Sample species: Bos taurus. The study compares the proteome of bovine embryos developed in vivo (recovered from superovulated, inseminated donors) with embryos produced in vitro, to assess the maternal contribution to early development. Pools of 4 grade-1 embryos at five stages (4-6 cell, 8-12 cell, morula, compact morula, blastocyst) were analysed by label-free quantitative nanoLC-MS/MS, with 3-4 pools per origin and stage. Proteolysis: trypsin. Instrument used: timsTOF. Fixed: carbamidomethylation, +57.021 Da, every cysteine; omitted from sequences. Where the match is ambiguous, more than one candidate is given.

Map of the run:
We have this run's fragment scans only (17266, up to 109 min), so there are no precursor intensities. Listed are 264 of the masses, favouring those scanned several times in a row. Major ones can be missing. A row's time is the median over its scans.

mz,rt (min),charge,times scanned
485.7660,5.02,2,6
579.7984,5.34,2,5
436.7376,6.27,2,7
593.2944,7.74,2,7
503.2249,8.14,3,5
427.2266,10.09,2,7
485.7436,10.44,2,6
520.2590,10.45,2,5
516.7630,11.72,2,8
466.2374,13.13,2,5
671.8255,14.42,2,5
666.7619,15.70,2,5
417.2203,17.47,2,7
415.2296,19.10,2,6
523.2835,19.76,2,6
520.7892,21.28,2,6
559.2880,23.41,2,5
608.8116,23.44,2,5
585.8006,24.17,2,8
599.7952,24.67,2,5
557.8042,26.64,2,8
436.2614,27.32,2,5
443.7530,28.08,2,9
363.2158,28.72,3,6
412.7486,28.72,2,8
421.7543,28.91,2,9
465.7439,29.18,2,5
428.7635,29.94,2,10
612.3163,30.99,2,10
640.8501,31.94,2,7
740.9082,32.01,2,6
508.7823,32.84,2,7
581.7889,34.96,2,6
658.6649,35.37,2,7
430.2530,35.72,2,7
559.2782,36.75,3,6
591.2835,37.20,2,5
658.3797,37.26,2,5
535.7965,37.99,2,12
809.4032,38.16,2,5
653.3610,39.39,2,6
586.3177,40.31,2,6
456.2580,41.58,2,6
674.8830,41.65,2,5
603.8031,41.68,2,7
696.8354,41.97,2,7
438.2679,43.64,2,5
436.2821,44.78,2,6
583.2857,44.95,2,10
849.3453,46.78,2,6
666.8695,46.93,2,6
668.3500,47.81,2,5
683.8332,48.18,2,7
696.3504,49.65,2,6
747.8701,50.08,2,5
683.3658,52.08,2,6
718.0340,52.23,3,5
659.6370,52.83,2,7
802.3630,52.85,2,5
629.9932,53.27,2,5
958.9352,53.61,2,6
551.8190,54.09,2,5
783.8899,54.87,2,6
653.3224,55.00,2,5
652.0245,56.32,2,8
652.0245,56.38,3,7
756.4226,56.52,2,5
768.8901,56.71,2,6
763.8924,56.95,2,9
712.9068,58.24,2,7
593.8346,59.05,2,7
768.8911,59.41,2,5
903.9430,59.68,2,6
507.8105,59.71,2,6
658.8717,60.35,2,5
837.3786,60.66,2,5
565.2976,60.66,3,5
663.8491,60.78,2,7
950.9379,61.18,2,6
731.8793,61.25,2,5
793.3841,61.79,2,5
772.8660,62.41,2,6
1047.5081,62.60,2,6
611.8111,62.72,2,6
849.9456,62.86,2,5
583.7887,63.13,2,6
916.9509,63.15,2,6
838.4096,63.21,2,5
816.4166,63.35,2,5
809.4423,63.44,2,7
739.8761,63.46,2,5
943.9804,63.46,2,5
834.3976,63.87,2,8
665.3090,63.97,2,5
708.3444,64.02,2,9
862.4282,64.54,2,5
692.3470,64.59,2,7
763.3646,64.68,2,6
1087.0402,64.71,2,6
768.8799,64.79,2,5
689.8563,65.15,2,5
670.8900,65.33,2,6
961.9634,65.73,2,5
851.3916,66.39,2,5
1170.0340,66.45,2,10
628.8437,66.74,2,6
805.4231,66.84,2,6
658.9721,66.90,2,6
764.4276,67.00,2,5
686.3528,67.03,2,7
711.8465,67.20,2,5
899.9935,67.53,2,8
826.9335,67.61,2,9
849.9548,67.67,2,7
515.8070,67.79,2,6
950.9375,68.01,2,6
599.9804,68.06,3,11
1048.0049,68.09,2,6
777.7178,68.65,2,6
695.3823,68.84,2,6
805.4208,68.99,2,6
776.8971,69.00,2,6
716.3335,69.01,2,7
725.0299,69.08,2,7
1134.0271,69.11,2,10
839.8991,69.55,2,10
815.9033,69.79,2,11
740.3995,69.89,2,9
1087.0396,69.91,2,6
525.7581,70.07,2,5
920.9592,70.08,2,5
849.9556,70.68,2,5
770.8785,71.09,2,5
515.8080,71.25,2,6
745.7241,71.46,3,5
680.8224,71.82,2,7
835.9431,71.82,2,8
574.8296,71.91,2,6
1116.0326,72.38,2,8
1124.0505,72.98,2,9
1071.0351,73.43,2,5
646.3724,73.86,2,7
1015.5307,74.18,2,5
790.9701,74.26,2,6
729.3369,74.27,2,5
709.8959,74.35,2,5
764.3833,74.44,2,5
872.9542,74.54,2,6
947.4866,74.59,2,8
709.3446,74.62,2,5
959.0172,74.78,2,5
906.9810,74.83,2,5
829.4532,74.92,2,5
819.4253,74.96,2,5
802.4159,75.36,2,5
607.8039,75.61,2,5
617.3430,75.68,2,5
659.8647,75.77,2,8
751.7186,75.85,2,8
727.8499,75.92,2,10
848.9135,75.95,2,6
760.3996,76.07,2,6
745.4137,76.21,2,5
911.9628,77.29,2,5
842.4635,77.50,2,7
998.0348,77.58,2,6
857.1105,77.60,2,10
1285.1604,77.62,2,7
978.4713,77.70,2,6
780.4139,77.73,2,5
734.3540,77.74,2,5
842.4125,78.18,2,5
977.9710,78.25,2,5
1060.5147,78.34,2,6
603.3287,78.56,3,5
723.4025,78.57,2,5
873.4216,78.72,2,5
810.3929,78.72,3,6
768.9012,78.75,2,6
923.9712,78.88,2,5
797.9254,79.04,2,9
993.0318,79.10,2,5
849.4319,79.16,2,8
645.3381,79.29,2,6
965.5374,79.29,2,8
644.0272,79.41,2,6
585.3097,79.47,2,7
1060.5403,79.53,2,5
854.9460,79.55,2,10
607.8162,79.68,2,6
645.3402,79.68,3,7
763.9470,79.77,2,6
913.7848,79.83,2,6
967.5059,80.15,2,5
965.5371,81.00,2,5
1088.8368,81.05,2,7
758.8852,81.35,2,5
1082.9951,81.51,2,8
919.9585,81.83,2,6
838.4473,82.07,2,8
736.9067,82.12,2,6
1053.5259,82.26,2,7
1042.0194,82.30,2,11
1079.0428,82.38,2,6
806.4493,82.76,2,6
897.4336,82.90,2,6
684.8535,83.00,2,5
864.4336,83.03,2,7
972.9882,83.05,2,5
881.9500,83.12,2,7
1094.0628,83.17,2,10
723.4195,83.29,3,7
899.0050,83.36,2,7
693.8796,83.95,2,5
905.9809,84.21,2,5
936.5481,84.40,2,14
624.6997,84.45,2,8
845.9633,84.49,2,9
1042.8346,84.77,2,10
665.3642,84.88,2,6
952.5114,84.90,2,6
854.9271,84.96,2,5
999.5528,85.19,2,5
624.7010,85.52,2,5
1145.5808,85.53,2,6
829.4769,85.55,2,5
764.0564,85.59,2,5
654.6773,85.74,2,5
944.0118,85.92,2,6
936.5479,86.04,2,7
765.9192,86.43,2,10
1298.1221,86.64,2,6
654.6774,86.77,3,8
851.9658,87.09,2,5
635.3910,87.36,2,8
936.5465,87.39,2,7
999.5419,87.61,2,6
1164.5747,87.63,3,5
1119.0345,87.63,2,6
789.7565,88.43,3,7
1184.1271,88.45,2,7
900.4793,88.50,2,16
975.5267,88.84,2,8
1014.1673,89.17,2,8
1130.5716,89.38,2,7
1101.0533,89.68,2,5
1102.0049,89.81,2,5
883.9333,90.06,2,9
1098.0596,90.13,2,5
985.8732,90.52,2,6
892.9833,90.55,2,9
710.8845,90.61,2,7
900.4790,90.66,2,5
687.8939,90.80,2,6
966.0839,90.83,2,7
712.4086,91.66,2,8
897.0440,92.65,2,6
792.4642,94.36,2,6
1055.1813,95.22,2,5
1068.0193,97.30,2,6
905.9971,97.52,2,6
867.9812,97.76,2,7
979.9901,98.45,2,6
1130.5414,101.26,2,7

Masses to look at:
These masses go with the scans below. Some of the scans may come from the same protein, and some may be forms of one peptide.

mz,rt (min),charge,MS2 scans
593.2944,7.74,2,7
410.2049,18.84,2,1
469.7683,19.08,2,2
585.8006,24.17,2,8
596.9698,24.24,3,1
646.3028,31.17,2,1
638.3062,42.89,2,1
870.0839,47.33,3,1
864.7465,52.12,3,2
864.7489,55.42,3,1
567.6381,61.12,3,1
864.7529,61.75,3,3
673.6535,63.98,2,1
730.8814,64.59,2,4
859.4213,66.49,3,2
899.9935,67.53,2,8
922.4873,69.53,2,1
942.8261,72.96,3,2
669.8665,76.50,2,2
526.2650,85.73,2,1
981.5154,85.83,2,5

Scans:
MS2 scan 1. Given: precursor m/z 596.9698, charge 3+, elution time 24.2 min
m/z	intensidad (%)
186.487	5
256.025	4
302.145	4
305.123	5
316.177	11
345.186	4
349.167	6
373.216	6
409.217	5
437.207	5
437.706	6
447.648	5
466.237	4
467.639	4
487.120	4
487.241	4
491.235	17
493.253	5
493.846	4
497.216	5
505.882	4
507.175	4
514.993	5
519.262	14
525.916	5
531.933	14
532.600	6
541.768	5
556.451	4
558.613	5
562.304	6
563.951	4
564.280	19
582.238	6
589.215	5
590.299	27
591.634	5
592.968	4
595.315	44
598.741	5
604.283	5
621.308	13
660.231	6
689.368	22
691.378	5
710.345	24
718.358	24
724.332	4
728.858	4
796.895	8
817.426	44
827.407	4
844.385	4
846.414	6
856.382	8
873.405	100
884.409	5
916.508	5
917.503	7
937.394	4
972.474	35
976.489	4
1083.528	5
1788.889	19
Identified fragments:
b3-H2O+ 316.18
b7++ 345.19
b8++ 409.22
y6++ 437.21
int. PHNAA 491.24
b5+ 519.26
y8-H2O++ 541.77
a6+ 562.30
b6+ 590.30
y4+ 595.32
b7+ 689.37
y5+ 710.35
y13++ 796.90
b8+ 817.43
y6-NH3+ 856.38
y6+ 873.41
b9+ 916.51
y7+ 972.47
precursor+ 1788.89
Ranked matches:
#1 VPHNAAVQVYDYREK	0.99
From: Major vault protein (MVP, Q3SYU9)

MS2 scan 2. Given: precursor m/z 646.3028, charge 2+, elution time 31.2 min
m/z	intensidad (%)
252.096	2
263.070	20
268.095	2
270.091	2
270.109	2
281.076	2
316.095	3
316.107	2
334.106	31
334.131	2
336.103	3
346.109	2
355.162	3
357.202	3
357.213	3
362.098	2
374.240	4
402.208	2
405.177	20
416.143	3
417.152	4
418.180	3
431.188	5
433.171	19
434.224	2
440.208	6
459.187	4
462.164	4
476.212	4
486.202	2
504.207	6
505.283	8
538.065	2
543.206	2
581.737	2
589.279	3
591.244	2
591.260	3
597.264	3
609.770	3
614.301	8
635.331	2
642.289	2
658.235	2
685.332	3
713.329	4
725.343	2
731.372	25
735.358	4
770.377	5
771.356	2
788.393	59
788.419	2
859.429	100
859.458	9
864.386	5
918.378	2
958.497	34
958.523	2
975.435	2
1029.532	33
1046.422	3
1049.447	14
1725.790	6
Identified fragments:
b2+ 263.07
b3-CH4SO+ 270.11
b3-H2O+ 316.10
b3+ 334.11
int. AGPE 355.16
y3-NH3+ 357.21
y3+ 374.24
a4+ 405.18
b4+ 433.17
b5-CH4SO+ 440.21
a5+ 476.21
b5-H2O+ 486.20
b5+ 504.21
y4+ 505.28
precursor-CH4SO++ 614.30
y6+ 731.37
y7-H2O+ 770.38
y7-NH3+ 771.36
y7+ 788.39
y8+ 859.43
b9+ 918.38
y9+ 958.50
y10+ 1029.53
b10+ 1046.42
Ranked matches:
#1 DM[+15.9949]AVAGPEMQVK	0.99
From: Major vault protein (MVP, Q3SYU9)

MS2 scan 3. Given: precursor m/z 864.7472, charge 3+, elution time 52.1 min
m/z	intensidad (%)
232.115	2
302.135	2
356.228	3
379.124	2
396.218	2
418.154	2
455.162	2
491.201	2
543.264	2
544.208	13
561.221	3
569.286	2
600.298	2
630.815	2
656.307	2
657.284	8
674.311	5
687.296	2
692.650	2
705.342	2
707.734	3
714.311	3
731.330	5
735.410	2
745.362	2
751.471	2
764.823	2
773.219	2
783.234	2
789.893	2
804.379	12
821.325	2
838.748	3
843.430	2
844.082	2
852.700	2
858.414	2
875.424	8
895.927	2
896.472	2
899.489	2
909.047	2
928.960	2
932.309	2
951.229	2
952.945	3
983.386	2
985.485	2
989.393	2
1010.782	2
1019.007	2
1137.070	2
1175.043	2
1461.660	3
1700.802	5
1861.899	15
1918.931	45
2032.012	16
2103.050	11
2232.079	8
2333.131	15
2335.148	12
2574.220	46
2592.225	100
Identified fragments:
a2+ 232.12
int. TEA 302.14
y3-H2O+ 356.23
b5-NH3+ 544.21
b5+ 561.22
b6-H2O+ 656.31
b6-NH3+ 657.28
b6+ 674.31
b7-NH3+ 714.31
b7+ 731.33
y7+ 804.38
y8+ 875.42
b16-NH3+ 1700.80
y17+ 1861.90
y18+ 1918.93
y19+ 2032.01
y20+ 2103.05
y21+ 2232.08
y22+ 2333.13
precursor+ 2592.23
Ranked matches:
#1 QMTEALGPSTIRDM[+15.9949]AVAGPEM[+15.9949]QVK	0.90
From: Major vault protein (MVP, Q3SYU9)

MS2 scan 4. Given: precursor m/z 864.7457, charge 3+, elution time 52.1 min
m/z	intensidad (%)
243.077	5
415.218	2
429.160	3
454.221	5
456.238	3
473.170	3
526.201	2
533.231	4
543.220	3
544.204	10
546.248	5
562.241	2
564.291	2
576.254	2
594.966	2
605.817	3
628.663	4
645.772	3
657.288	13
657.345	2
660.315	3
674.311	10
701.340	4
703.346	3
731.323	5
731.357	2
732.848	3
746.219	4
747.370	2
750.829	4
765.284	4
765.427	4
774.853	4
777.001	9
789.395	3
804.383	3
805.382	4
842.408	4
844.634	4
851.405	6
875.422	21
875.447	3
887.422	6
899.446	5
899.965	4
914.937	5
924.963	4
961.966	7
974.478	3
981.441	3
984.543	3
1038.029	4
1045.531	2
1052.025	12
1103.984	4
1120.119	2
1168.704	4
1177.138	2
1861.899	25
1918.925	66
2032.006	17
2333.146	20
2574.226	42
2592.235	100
Same precursor as scan 3 and at about the same time. Recurring here: scan 3's b6+, b7+, y7+, y8+, y17+, y18+, y19+ and y22+.
Identified fragments:
b2-NH3+ 243.08
int. TEAL 415.22
b4-NH3+ 473.17
b5-H2O+ 543.22
b5-NH3+ 544.20
b6-NH3+ 657.29
b6+ 674.31
b7+ 731.32
y6+ 747.37
y7+ 804.38
y8+ 875.42
b18-NH3++ 914.94
y9+ 974.48
y10+ 1045.53
y20++ 1052.03
y17+ 1861.90
y18+ 1918.93
y19+ 2032.01
y22+ 2333.15
precursor+ 2592.24
Ranked matches:
#1 QMTEALGPSTIRDM[+15.9949]AVAGPEM[+15.9949]QVK	0.90
From: Major vault protein (MVP, Q3SYU9)

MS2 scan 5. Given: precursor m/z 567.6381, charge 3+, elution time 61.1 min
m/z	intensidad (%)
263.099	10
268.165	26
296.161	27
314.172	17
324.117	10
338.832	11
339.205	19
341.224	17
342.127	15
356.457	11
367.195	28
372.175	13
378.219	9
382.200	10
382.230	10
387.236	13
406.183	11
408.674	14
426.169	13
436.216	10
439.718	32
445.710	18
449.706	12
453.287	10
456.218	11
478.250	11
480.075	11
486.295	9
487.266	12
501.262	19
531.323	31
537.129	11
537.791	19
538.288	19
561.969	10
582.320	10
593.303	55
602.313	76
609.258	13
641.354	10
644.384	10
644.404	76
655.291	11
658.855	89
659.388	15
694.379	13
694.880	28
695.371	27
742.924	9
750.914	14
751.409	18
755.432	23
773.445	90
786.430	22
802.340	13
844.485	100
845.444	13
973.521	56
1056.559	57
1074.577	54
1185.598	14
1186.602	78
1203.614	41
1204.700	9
Identified fragments:
b3-H2O+ 296.16
b3+ 314.17
b4-H2O+ 367.20
int. ELE 372.18
y6-H2O++ 378.22
y6++ 387.24
y8++ 487.27
y4+ 531.32
y9++ 537.79
y9++ iso1 538.29
precursor-NH3+++ 561.97
y10-H2O++ 593.30
y10++ 602.31
y5+ 644.40
y11++ 658.86
y12++ 694.38
y13++ 750.91
y13++ iso1 751.41
y6-H2O+ 755.43
y6+ 773.45
y14++ 786.43
y7+ 844.49
y8+ 973.52
y9-H2O+ 1056.56
y9+ 1074.58
y10-H2O+ 1185.60
y10-NH3+ 1186.60
y10+ 1203.61
Ranked matches:
#1 EALAIETEAELERVK	0.99
From: Major vault protein (MVP, Q3SYU9)

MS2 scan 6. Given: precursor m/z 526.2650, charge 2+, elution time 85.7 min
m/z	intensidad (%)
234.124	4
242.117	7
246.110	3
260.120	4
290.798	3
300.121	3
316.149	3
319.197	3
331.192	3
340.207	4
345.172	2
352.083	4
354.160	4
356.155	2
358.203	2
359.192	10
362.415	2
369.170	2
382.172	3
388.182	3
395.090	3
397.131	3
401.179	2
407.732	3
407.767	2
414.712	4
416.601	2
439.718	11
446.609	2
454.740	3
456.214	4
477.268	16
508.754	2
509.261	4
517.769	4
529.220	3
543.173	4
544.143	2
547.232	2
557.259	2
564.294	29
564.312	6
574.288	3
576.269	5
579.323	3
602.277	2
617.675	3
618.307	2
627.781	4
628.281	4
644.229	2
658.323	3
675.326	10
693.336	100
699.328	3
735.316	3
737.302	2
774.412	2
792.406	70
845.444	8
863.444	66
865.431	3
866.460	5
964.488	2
Identified fragments:
b3-H2O+ 242.12
b3+ 260.12
int. VES 316.15
y3+ 319.20
y4-H2O+ 358.20
b4+ 359.19
y5+ 477.27
b6-H2O+ 557.26
y6+ 564.29
y7-H2O+ 675.33
y7+ 693.34
y8+ 792.41
y9-H2O+ 845.44
y9+ 863.44
y10+ 964.49
Ranked matches:
#1 STAVESTGTAK	0.99
From: Major vault protein (MVP, Q3SYU9)

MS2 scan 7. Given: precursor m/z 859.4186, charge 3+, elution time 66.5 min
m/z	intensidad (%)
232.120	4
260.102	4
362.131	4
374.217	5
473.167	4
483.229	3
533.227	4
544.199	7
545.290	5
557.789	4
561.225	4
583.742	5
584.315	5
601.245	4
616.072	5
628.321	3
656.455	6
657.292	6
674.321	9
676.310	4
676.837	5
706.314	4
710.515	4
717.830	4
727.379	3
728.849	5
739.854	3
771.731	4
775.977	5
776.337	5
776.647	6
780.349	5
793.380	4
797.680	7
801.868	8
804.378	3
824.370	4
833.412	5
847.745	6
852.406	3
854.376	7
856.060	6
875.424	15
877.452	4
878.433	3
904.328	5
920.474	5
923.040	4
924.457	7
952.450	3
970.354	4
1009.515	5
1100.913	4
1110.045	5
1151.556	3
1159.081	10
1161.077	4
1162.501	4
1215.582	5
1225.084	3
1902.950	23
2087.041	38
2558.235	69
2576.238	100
Compared with scan 4, the neutral mass is about 15.98 Da lighter. The peaks in common include that scan's b6+, y7+ and y8+. Shifted by that mass: that scan's y18+ to 1902.95.
Identified fragments:
b2+ 260.10
b4-NH3+ 473.17
b5-NH3+ 544.20
b5+ 561.23
b6-NH3+ 657.29
b6+ 674.32
b15-NH3++ 793.38
b15++ 801.87
y7+ 804.38
y8+ 875.42
b17-NH3++ 878.43
y22++ 1159.08
b23++ 1215.58
y18+ 1902.95
y20+ 2087.04
precursor+ 2576.24
Ranked matches:
#1 QMTEALGPSTIRDMAVAGPEM[+15.9949]QVK	0.90
From: Major vault protein (MVP, Q3SYU9)

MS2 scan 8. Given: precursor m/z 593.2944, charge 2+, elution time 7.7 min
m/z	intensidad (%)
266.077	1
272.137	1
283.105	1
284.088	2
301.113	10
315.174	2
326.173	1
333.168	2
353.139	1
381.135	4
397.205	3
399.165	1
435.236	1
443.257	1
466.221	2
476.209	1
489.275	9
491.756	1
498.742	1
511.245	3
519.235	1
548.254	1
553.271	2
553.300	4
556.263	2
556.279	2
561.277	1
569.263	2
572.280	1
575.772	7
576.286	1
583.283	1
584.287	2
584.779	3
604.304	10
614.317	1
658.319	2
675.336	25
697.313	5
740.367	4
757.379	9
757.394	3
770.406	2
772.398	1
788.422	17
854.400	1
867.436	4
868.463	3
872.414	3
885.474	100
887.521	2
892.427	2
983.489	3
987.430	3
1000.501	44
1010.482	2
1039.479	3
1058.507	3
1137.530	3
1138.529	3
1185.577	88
Identified fragments:
int. DR 272.14
b3-H2O+ 283.11
b3-NH3+ 284.09
b3+ 301.11
b4-NH3+ 381.14
int. DPLA 397.21
y4+ 489.28
b5+ 511.25
precursor-H2O++ 584.29
precursor-NH3++ 584.78
y5+ 604.30
y6+ 675.34
b7+ 697.31
y7-H2O+ 770.41
y7+ 788.42
y8+ 885.47
b9-H2O+ 892.43
y9+ 1000.50
b10+ 1039.48
precursor+ 1185.58
Ranked matches:
#1 GQDPLADRGEK	0.99
From: Major vault protein (MVP, Q3SYU9)

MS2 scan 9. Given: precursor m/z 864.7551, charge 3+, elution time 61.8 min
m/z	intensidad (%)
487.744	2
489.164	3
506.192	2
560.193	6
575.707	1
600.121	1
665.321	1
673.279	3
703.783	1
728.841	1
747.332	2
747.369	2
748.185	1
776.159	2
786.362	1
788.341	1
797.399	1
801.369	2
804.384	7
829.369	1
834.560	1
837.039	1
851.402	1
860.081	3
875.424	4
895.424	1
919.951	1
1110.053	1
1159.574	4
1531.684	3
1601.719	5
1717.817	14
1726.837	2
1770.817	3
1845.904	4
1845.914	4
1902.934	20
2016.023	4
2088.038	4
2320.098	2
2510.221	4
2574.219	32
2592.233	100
The same precursor as scan 4, but 10 min later. A modification may sit on another residue here, which would move the fragments between the two sites. Recurring here: that scan's y6+, y7+ and y8+.
Identified fragments:
y9++ 487.74
b4-NH3+ 489.16
b4+ 506.19
b5-NH3+ 560.19
b6-NH3+ 673.28
b7+ 747.33
y6+ 747.37
b15-NH3++ 801.37
y7+ 804.38
y8+ 875.42
b15-NH3+ 1601.72
b16+ 1717.82
y17+ 1845.91
y18+ 1902.93
y19+ 2016.02
precursor+ 2592.23
Ranked matches:
#1 QM[+15.9949]TEALGPSTIRDMAVAGPEM[+15.9949]QVK	0.90
From: Major vault protein (MVP, Q3SYU9)

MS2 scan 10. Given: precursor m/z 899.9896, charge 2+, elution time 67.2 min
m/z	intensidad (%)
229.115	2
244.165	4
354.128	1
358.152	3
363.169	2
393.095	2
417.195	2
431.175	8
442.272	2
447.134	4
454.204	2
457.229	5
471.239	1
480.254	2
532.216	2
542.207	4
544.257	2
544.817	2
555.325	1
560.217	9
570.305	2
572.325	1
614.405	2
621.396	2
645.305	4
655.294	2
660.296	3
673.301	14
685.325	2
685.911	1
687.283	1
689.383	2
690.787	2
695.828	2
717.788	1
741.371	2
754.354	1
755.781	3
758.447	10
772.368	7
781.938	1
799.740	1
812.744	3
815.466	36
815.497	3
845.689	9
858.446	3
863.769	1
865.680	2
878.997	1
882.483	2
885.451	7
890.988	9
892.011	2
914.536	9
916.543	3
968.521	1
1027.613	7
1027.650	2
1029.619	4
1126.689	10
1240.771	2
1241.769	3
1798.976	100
Identified fragments:
int. DI 229.12
y2+ 244.17
b4+ 431.18
int. DEIV 457.23
int. IDEI 471.24
b5-H2O+ 542.21
b5+ 560.22
a6+ 645.31
b6-H2O+ 655.29
b6+ 673.30
b7-H2O+ 754.35
y7+ 758.45
b7+ 772.37
y8+ 815.47
b8+ 885.45
precursor-H2O++ 890.99
y9+ 914.54
y10+ 1027.61
y11+ 1126.69
precursor+ 1798.98
Ranked matches:
#1 SDIDEIVLVGGSTRIPK	0.99
From: Endoplasmic reticulum chaperone BiP (HSPA5, Q0VCX2)

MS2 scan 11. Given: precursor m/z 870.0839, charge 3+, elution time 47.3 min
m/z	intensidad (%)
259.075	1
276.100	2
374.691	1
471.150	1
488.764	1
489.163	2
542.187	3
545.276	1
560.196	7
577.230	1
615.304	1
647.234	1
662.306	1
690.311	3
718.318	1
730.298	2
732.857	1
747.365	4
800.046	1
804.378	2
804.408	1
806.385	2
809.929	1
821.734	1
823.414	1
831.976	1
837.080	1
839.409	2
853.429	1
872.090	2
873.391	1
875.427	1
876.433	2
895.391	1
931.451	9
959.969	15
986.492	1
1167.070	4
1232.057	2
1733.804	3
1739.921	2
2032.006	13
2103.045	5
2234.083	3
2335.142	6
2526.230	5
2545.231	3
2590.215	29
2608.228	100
Identified fragments:
b2-NH3+ 259.08
b2+ 276.10
b4-NH3+ 489.16
b5-NH3+ 560.20
b5+ 577.23
b6+ 690.31
b7-NH3+ 730.30
y15++ 839.41
y17++ 931.45
y18++ 959.97
y22++ 1167.07
y19+ 2032.01
y20+ 2103.05
precursor+ 2608.23
Ranked matches:
#1 QM[+15.9949]TEALGPSTIRDM[+31.9898]AVAGPEMQVK	0.20
#2 QM[+15.9949]TEALGPSTIRDMAVAGPEM[+31.9898]QVK	0.15
Same sequence; the site is what is uncertain.
From: Major vault protein (MVP, Q3SYU9), if the peptide is right

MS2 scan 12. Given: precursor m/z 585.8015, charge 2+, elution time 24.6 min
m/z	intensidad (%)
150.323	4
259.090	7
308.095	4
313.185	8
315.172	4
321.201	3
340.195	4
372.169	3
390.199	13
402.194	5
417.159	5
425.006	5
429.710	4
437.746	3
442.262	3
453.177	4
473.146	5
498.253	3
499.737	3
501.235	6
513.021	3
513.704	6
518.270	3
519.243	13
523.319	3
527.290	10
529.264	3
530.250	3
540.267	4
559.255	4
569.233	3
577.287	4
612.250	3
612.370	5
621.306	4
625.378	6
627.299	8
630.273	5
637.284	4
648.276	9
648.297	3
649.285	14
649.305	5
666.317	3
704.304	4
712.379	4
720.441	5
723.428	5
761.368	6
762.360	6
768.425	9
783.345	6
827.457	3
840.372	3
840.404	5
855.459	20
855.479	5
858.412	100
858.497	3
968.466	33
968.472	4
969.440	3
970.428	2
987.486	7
Identified fragments:
int. EE 259.09
b3+ 313.19
y4+ 390.20
y8++ 429.71
y5-H2O+ 501.24
y5+ 519.24
b5+ 523.32
precursor-NH3++ 577.29
y6-H2O+ 630.27
y6+ 648.28
y7+ 761.37
y8-H2O+ 840.40
y8+ 858.41
y9-H2O+ 968.47
y9-NH3+ 969.44
Ranked matches:
#1 ALQPLEEGEGK	0.99
From: Major vault protein (MVP, Q3SYU9)

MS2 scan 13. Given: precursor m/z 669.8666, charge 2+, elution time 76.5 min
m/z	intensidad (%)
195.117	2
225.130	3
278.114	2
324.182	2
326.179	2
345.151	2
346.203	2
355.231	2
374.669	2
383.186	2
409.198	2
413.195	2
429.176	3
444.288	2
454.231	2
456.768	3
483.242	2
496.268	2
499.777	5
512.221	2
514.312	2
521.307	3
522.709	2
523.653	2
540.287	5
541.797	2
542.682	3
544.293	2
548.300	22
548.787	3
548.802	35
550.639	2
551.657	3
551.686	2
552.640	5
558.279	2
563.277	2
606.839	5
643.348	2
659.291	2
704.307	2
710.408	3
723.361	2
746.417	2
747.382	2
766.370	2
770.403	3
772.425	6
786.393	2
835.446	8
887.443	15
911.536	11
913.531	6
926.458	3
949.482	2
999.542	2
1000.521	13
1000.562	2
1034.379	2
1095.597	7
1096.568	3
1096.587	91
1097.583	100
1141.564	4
Identified fragments: -
Ranked matches: unidentified

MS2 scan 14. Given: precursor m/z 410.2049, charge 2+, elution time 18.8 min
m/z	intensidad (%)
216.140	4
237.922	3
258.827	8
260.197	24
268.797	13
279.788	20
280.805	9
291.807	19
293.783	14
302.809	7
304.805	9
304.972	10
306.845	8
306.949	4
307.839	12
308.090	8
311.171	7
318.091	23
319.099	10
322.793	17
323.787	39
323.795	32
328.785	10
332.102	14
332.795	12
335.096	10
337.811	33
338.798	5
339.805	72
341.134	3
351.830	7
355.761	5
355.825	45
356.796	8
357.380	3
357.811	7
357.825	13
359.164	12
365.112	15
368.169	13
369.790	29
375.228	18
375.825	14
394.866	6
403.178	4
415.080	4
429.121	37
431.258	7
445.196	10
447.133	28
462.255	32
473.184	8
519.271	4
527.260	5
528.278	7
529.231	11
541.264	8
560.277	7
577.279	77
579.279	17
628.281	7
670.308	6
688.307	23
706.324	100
Identified fragments:
y2+ 260.20
int. DSD 318.09
y3+ 375.23
b4+ 445.20
int. EDSD 447.13
y4+ 462.26
y5+ 577.28
y6-H2O+ 688.31
y6+ 706.32
Ranked matches:
#1 LEDSDLK	0.98
From: Endoplasmic reticulum chaperone BiP (HSPA5, Q0VCX2)

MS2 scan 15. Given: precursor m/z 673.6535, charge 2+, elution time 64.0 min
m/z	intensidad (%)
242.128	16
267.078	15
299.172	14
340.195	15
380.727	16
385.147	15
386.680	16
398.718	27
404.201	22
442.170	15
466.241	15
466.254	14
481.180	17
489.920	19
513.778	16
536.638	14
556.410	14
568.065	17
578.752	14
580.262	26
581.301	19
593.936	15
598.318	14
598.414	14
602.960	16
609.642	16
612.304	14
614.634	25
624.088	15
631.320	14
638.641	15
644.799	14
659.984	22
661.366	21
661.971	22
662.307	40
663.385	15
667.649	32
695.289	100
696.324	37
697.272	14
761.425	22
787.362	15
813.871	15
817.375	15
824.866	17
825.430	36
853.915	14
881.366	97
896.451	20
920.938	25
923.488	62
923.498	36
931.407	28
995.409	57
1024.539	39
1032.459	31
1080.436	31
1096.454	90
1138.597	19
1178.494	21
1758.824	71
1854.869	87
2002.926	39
Identified fragments: -
Ranked matches: unknown

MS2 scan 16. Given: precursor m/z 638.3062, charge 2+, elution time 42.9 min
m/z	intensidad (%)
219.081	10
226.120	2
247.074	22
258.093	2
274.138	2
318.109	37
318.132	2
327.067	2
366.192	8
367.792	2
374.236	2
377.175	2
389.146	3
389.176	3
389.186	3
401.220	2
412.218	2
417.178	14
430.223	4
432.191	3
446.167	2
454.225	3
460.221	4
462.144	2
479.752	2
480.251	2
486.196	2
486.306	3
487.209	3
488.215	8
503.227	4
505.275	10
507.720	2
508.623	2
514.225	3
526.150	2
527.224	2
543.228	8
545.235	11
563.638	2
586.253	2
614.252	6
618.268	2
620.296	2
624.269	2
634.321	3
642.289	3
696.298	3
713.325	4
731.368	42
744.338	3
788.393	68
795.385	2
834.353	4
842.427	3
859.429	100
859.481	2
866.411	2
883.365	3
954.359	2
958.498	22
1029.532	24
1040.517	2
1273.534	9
Against scan 2, this peptide measures about 15.99 Da lighter. The peaks in common include that scan's y3+, y4+, y6+, y7+, y8+, y9+ and y10+. Shifted by that mass: scan 2's b2+ to 247.07, b3+ to 318.11, b4+ to 417.18, b5+ to 488.22.
Identified fragments:
a2+ 219.08
b2+ 247.07
b3+ 318.11
y6++ 366.19
y3+ 374.24
int. EMQ 389.15
a4+ 389.19
b4+ 417.18
y8++ 430.22
a5+ 460.22
y9++ 479.75
y9++ iso1 480.25
int. PEMQ 486.20
b5+ 488.22
y4+ 505.28
b6-H2O+ 527.22
b6+ 545.24
b7-H2O+ 624.27
y5+ 634.32
b7+ 642.29
y6+ 731.37
y7+ 788.39
y8+ 859.43
y9+ 958.50
y10+ 1029.53
Ranked matches:
#1 DMAVAGPEMQVK	0.99
From: Major vault protein (MVP, Q3SYU9)

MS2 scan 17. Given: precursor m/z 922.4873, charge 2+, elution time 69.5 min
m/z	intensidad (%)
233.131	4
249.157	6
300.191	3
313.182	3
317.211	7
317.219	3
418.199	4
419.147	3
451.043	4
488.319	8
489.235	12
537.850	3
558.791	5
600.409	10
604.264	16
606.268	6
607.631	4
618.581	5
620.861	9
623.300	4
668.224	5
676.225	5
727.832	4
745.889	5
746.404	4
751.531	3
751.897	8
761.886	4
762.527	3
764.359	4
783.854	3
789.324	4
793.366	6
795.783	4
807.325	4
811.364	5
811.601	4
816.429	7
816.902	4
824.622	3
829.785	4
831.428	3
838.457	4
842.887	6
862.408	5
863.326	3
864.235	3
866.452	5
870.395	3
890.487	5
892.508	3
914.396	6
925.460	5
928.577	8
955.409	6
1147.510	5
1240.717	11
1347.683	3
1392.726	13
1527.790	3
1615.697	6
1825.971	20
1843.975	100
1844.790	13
Identified fragments:
y3-NH3+ 300.19
y3+ 317.22
b4+ 489.24
y6+ 600.41
b5+ 604.26
y13++ 620.86
y15++ 751.90
b7-H2O+ 811.36
y16++ 816.43
y10+ 928.58
b9-H2O+ 955.41
y13+ 1240.72
b15+ 1527.79
precursor+ 1843.98
Ranked matches:
#1 LVEM[+15.9949]DPQSGTGLIGLGIK	0.90
From: Superkiller complex protein 3 (SKIC3, A0A3Q1M8Y4)

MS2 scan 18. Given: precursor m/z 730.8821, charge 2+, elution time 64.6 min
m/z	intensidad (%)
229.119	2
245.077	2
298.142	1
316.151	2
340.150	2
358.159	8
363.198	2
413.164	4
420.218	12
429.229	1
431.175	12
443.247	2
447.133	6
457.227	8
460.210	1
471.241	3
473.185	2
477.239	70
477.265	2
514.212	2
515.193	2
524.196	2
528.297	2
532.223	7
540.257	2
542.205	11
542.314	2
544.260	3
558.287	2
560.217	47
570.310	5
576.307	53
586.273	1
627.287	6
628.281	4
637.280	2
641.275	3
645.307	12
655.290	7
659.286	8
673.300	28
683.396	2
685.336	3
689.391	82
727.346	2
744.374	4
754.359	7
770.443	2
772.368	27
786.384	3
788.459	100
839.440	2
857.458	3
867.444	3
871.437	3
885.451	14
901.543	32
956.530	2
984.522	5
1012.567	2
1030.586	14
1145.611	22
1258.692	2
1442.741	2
Compared with scan 10, this peptide measures about 338.21 Da lighter. The peaks in common include scan 10's b4+, b5+, b6+, b7+ and b8+. Moved by the same mass: that scan's y8+ to 477.24 (y5+ here), y9+ to 576.31 (y6+ here), y10+ to 689.39 (y7+ here), y11+ to 788.46 (y8+ here).
Identified fragments:
int. DI 229.12
int. DE 245.08
b3-H2O+ 298.14
b3+ 316.15
int. IDE-H2O 340.15
int. IDE 358.16
y3+ 363.20
b4-H2O+ 413.16
y4+ 420.22
b4+ 431.18
int. DEIV 457.23
y5-NH3+ 460.21
int. IDEI 471.24
int. DIDE 473.19
y5+ 477.24
a5+ 532.22
b5-H2O+ 542.21
b5+ 560.22
y6+ 576.31
a6+ 645.31
b6-H2O+ 655.29
b6+ 673.30
y7+ 689.39
a7+ 744.37
b7-H2O+ 754.36
y8-H2O+ 770.44
b7+ 772.37
y8+ 788.46
a8+ 857.46
b8-H2O+ 867.44
b8+ 885.45
y9+ 901.54
a9+ 956.53
b9+ 984.52
y10-H2O+ 1012.57
y10+ 1030.59
y11+ 1145.61
y12+ 1258.69
Ranked matches:
#1 SDIDEIVLVGGSTR	0.99
From: Endoplasmic reticulum chaperone BiP (HSPA5, Q0VCX2)

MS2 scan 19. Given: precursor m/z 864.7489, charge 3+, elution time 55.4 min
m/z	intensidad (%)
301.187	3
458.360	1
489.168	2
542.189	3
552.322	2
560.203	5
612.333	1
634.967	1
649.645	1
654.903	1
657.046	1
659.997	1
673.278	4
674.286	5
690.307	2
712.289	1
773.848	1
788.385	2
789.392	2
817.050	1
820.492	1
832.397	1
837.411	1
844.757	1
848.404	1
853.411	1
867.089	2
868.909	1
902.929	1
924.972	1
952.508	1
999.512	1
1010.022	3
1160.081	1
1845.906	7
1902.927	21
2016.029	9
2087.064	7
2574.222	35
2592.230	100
Same precursor as scan 9, but 6 min earlier. A modification may sit on another residue here, which would move the fragments between the two sites. The peaks in common include scan 9's y17+, y18+ and y19+.
Identified fragments:
b4-NH3+ 489.17
b5-NH3+ 560.20
b6-NH3+ 673.28
b6+ 690.31
b14-NH3++ 773.85
y7+ 788.39
b17++ 902.93
y19-H2O++ 999.51
y17+ 1845.91
y18+ 1902.93
y19+ 2016.03
y20+ 2087.06
precursor+ 2592.23
Ranked matches:
#1 QM[+15.9949]TEALGPSTIRDM[+15.9949]AVAGPEMQVK	0.60
From: Major vault protein (MVP, Q3SYU9), if the peptide is right

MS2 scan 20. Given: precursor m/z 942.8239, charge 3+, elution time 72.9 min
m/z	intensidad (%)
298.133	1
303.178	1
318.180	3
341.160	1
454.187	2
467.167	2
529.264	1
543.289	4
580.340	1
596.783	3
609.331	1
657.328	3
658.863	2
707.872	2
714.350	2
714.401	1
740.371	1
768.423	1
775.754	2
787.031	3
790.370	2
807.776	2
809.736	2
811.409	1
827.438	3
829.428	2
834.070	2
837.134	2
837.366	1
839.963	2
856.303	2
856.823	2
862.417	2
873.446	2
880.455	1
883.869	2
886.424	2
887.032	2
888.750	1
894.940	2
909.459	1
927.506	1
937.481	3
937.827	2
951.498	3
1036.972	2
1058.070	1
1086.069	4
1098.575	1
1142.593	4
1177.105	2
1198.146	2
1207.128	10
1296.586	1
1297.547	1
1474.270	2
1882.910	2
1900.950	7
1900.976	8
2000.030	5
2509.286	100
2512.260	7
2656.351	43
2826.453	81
Identified fragments:
b3+ 318.18
b5+ 543.29
int. PQNGLV 609.33
b6+ 657.33
b7+ 714.35
b8+ 827.44
y21++ 1142.59
y17+ 1900.98
y18+ 2000.03
y23+ 2509.29
y24+ 2656.35
precursor+ 2826.45
Ranked matches:
#1 AVFPQNGLVVSSVDVQSVEPVDQRTR	0.90
From: Major vault protein (MVP, Q3SYU9)

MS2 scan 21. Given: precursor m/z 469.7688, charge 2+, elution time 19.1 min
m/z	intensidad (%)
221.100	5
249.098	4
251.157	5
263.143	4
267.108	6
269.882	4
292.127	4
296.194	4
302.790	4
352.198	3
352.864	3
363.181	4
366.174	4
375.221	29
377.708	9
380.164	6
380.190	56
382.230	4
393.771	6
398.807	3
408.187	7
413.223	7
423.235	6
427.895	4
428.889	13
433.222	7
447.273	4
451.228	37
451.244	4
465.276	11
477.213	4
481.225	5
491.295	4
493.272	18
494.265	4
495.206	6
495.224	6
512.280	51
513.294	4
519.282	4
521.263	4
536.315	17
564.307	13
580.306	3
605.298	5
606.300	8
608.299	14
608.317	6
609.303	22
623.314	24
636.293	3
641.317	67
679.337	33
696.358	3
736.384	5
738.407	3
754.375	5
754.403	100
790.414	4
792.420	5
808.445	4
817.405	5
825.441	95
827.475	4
Identified fragments:
int. EH-H2O 249.10
int. EH 267.11
int. HLD 366.17
y3+ 375.22
y6++ 377.71
int. IEH 380.19
y7++ 413.22
int. AIEH 451.23
int. IEHL 493.27
y4-H2O+ 494.27
y4+ 512.28
a5+ 536.32
b5+ 564.31
y5-H2O+ 623.31
y5+ 641.32
y6+ 754.40
b7+ 792.42
y7+ 825.44
Ranked matches:
#1 IAIEHLDK	0.99
From: T-complex protein 1 subunit epsilon (CCT5, F1MWD3)

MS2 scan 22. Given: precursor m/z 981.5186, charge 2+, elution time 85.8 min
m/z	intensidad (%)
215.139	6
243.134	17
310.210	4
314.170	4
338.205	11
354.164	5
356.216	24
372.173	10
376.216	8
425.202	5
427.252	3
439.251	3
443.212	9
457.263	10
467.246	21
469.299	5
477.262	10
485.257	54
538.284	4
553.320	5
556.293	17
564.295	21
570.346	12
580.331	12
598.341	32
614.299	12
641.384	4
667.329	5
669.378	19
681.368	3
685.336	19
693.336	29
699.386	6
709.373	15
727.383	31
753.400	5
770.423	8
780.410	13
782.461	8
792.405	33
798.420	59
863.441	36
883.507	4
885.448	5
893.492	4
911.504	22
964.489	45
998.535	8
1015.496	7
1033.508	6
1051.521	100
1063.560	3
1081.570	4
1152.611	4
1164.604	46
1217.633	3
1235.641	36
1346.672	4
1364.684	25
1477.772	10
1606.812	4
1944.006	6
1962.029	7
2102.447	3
Compared with scan 6, this peptide measures about 910.51 Da heavier. Recurring here: scan 6's y5+, y6+, y7+, y8+, y9+ and y10+.
Identified fragments:
a2+ 215.14
b2+ 243.13
int. LEA 314.17
b3-H2O+ 338.21
int. ELE-H2O 354.16
b3+ 356.22
int. ELE 372.17
y4+ 376.22
int. LEAL 427.25
int. ELEA 443.21
a4+ 457.26
b4-H2O+ 467.25
int. LLEL 469.30
y5+ 477.26
b4+ 485.26
y6+ 564.30
a5+ 570.35
b5-H2O+ 580.33
b5+ 598.34
y7+ 693.34
a6+ 699.39
b6-H2O+ 709.37
b6+ 727.38
a7+ 770.42
b7-H2O+ 780.41
y8+ 792.41
b7+ 798.42
y9+ 863.44
a8+ 883.51
b8-H2O+ 893.49
b8+ 911.50
y10+ 964.49
b9+ 998.54
y11-H2O+ 1033.51
y11+ 1051.52
b10-H2O+ 1081.57
b11-H2O+ 1152.61
y12+ 1164.60
y13-H2O+ 1217.63
y13+ 1235.64
y14-H2O+ 1346.67
y14+ 1364.68
y15+ 1477.77
y16+ 1606.81
precursor+ 1962.03
Ranked matches:
#1 ELLELEALSTAVESTGTAK	0.99
From: Major vault protein (MVP, Q3SYU9)

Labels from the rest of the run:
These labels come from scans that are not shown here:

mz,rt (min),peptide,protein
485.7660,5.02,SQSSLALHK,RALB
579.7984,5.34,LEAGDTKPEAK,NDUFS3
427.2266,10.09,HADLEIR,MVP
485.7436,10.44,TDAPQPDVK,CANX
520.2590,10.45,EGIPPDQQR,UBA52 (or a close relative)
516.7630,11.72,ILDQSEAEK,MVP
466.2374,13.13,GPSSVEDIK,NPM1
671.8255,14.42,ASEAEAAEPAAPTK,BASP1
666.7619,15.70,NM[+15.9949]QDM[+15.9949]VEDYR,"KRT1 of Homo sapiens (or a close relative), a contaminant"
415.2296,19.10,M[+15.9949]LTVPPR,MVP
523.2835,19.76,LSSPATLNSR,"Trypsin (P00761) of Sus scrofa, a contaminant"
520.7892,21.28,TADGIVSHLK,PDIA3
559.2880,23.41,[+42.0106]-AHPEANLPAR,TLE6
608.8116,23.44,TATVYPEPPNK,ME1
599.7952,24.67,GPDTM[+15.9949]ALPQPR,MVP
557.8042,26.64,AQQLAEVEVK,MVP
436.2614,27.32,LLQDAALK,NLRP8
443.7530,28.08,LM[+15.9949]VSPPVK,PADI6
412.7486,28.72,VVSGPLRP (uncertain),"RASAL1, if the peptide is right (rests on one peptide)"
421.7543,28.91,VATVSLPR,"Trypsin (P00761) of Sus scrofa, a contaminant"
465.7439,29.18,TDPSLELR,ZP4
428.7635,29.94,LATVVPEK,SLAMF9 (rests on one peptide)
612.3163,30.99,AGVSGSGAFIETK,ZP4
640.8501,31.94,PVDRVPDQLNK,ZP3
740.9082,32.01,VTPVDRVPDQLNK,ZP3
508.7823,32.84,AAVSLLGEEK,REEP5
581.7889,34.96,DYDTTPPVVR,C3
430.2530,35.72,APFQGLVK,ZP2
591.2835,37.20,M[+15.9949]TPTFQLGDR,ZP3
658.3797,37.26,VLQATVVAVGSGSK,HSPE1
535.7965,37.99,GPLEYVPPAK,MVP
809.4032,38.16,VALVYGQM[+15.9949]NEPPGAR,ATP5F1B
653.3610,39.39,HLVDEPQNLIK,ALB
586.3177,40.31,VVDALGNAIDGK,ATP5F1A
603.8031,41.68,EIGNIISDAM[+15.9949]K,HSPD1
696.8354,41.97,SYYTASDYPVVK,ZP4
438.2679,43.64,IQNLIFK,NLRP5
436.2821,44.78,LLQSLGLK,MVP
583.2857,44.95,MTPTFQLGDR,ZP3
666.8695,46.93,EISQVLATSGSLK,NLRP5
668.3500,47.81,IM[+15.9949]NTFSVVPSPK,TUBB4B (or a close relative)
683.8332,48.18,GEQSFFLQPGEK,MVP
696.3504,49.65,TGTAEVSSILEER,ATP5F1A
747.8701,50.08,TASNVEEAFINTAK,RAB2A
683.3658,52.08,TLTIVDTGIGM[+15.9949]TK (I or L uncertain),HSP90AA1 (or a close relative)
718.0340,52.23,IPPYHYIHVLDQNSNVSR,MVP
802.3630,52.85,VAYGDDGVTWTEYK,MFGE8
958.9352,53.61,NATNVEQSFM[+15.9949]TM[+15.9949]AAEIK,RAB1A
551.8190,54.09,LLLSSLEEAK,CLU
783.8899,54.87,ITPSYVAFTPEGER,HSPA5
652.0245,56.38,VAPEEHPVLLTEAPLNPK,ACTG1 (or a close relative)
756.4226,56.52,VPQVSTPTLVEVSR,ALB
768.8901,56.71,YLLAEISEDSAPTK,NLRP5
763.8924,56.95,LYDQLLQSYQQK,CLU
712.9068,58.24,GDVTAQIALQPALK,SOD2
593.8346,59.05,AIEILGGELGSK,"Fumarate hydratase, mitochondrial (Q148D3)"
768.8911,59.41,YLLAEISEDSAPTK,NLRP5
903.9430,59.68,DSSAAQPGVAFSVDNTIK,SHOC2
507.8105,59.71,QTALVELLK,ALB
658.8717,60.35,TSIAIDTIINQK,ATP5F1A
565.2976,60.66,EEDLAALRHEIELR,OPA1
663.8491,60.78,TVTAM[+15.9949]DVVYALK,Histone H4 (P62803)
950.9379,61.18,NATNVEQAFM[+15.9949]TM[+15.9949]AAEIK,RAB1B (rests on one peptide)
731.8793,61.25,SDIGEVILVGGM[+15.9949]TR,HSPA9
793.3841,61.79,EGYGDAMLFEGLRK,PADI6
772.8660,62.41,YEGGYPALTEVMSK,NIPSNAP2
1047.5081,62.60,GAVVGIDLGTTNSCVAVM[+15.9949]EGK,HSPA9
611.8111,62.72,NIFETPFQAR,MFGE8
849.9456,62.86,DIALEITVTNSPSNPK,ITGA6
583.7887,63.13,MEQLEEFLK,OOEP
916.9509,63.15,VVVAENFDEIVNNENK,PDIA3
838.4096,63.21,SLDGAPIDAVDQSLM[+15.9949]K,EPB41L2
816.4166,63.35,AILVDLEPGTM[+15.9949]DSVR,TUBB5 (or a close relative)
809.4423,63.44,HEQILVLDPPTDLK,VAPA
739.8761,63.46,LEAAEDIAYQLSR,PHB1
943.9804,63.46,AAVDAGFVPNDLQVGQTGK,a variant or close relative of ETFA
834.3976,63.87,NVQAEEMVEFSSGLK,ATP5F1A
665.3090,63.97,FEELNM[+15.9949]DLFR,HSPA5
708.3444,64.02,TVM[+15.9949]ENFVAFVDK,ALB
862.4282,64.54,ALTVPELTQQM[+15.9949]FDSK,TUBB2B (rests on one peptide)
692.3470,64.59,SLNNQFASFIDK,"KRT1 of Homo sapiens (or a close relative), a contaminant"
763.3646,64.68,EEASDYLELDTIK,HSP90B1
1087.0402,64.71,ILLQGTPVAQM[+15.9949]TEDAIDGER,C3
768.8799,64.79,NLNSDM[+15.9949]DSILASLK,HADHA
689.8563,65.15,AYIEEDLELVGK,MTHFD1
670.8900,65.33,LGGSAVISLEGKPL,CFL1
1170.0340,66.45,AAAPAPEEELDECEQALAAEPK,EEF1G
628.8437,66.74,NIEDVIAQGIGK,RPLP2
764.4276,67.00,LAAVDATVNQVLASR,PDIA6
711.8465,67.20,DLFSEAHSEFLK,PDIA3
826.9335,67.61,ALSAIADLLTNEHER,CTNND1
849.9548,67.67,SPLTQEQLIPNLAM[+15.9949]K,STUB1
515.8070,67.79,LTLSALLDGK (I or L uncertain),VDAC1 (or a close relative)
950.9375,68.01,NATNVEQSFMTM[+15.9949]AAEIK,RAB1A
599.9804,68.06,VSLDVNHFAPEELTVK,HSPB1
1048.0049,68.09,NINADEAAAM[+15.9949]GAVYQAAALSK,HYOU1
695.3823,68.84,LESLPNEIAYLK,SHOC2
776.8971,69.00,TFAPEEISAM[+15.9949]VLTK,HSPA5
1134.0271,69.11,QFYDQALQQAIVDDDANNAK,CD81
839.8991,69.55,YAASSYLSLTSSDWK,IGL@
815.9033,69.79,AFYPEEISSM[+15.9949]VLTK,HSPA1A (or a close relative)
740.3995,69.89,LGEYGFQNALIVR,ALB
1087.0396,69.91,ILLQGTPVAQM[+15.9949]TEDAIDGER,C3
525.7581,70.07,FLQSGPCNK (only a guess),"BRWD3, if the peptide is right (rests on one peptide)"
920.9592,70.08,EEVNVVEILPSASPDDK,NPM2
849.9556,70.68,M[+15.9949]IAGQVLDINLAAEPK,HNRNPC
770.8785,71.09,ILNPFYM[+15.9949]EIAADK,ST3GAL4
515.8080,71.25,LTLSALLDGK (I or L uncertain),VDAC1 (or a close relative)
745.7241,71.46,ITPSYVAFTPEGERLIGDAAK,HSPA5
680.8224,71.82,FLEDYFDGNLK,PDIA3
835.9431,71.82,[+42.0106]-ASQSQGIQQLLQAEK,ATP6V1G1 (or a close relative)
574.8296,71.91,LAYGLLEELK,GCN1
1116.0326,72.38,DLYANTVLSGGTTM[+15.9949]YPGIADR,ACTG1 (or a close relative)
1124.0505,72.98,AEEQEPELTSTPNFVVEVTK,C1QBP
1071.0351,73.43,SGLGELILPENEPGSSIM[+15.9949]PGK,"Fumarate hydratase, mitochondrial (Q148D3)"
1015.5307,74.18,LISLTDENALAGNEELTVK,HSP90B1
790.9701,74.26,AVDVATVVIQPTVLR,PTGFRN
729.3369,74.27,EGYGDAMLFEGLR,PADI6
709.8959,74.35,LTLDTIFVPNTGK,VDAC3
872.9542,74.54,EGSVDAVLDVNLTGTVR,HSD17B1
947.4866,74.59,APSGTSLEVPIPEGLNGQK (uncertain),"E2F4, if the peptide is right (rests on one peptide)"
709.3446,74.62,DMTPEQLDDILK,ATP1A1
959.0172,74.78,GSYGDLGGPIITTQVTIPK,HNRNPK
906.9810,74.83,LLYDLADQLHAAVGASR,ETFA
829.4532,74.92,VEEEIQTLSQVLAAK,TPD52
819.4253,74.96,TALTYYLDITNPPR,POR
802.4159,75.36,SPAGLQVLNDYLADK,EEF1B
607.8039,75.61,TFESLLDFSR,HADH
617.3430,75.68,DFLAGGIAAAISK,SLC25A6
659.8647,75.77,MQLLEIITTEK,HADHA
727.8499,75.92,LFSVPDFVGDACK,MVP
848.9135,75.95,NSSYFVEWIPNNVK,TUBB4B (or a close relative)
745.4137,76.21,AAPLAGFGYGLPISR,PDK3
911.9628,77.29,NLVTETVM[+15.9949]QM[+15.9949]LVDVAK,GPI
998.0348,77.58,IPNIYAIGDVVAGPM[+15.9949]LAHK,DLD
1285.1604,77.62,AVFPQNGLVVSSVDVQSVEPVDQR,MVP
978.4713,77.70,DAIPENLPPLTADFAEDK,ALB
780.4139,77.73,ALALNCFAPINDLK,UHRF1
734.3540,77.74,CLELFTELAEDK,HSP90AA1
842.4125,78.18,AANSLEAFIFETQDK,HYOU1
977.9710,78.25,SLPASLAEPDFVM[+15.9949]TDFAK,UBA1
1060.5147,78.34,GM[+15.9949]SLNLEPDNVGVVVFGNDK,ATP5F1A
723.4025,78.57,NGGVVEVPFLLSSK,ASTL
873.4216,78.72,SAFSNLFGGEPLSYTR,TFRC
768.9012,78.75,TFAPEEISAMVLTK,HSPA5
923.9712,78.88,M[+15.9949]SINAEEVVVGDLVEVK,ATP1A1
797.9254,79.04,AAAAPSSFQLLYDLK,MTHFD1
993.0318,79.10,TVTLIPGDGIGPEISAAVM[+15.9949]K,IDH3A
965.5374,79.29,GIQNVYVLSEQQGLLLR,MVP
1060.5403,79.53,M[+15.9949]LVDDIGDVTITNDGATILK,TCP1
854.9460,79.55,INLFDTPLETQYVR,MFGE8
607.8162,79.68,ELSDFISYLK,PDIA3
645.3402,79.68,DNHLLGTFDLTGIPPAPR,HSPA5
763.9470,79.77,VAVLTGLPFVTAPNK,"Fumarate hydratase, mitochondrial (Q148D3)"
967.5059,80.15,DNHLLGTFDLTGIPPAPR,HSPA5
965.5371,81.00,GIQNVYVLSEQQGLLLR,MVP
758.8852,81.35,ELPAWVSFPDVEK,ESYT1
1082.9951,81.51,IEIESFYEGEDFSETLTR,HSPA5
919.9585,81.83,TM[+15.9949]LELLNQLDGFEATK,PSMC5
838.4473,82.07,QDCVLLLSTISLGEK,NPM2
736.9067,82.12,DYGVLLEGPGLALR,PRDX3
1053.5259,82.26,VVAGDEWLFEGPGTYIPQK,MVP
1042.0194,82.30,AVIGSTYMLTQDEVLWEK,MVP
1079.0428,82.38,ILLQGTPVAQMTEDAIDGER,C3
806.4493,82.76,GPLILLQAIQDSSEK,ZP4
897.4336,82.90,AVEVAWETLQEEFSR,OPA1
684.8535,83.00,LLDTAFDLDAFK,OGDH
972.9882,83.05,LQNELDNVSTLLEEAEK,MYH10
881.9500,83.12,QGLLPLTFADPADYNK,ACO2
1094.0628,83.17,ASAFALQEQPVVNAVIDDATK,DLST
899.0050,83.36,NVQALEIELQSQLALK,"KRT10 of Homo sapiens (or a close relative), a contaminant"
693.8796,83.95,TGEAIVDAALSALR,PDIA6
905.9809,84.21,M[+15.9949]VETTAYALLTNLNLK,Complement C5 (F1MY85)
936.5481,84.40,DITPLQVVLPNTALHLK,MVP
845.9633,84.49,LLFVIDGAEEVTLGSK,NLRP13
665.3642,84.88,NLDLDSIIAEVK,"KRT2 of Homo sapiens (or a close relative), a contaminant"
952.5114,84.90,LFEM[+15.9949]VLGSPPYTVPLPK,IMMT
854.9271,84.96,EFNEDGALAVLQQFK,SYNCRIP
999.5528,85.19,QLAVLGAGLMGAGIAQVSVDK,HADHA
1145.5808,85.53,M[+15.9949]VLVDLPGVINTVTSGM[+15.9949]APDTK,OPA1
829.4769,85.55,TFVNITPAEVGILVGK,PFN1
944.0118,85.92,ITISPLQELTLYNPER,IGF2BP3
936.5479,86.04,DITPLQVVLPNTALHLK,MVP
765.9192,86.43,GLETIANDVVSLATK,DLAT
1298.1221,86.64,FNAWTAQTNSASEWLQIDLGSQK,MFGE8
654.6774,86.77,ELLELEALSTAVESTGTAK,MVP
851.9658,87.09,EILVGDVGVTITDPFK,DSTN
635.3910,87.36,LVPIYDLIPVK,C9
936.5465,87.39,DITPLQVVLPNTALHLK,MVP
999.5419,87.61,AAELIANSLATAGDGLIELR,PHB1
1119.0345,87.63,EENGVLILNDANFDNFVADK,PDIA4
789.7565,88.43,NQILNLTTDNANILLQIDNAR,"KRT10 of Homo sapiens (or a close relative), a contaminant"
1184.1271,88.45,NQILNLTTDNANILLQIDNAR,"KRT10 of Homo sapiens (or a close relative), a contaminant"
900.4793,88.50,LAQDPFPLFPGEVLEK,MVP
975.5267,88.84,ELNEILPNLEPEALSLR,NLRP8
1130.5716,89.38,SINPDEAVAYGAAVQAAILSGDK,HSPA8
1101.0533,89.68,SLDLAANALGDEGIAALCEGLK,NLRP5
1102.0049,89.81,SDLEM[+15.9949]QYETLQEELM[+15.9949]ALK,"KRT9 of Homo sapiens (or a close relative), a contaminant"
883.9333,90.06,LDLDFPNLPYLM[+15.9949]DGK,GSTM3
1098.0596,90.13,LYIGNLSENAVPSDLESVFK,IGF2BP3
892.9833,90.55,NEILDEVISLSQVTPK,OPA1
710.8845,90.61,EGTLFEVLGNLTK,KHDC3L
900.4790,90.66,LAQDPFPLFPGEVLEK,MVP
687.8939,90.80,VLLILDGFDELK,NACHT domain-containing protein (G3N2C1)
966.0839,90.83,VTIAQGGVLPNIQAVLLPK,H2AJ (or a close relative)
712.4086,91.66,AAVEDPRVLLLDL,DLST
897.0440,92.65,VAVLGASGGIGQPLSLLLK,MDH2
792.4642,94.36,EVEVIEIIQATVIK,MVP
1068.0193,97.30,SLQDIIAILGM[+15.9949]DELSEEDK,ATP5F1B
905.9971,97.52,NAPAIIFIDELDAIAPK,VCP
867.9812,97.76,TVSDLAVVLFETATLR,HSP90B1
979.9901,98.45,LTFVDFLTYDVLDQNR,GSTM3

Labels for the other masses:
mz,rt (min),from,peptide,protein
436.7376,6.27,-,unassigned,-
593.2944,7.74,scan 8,GQDPLADRGEK,MVP
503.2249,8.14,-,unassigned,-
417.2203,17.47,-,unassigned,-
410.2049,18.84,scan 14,LEDSDLK,HSPA5
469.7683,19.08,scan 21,IAIEHLDK,CCT5
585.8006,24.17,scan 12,ALQPLEEGEGK,MVP
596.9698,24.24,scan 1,VPHNAAVQVYDYREK,MVP
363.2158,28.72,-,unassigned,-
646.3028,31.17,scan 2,DM[+15.9949]AVAGPEMQVK,MVP
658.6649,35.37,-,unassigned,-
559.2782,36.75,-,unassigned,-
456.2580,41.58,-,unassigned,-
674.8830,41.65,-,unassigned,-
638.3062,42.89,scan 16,DMAVAGPEMQVK,MVP
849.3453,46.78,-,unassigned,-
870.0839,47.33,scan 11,QM[+15.9949]TEALGPSTIRDM[+31.9898]AVAGPEMQVK (only a guess),"MVP, if the peptide is right"
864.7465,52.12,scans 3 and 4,QMTEALGPSTIRDM[+15.9949]AVAGPEM[+15.9949]QVK,MVP
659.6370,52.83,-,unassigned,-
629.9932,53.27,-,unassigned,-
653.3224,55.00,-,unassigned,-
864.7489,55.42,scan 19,QM[+15.9949]TEALGPSTIRDM[+15.9949]AVAGPEMQVK (uncertain),"MVP, if the peptide is right"
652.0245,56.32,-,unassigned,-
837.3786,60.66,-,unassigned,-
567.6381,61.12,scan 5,EALAIETEAELERVK,MVP
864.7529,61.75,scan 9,QM[+15.9949]TEALGPSTIRDMAVAGPEM[+15.9949]QVK,MVP
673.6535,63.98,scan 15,unassigned,-
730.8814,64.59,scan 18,SDIDEIVLVGGSTR,HSPA5
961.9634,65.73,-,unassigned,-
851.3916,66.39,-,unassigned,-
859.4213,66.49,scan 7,QMTEALGPSTIRDMAVAGPEM[+15.9949]QVK,MVP
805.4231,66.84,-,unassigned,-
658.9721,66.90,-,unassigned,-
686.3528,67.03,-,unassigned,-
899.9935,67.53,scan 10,SDIDEIVLVGGSTRIPK,HSPA5
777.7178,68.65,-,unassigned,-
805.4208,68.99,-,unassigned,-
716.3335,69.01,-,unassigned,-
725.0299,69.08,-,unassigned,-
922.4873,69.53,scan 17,LVEM[+15.9949]DPQSGTGLIGLGIK,SKIC3
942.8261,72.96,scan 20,AVFPQNGLVVSSVDVQSVEPVDQRTR,MVP
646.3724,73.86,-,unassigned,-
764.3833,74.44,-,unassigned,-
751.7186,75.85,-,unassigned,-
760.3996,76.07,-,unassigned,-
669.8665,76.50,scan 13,unassigned,-
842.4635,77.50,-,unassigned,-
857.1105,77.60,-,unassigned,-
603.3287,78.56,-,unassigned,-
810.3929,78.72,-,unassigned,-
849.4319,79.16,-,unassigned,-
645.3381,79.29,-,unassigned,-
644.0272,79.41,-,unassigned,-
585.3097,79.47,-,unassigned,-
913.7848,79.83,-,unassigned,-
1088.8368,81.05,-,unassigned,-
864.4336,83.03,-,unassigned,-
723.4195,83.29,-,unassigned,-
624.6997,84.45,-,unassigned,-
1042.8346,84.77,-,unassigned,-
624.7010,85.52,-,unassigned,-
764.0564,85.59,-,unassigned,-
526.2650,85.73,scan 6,STAVESTGTAK,MVP
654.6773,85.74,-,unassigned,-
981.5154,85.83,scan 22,ELLELEALSTAVESTGTAK,MVP
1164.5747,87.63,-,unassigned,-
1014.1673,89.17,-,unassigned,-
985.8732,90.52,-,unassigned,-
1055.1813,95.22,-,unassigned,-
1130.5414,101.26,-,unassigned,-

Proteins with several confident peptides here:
- Scans 1, 2, 3, 4, 5, 6, 7, 8, 9, 12, 16, 20 and 22: 9 peptides of Major vault protein (MVP, Q3SYU9). These scans cover residues 336-346, 430-440, 462-476, 626-651, 705-723, 749-763 and 797-820 of its 890 residues. Scans 11 and 19 may belong here too.
- Scans 10, 14 and 18: 3 peptides of Endoplasmic reticulum chaperone BiP (HSPA5, Q0VCX2). These scans cover residues 347-353 and 355-371 of its 655 residues.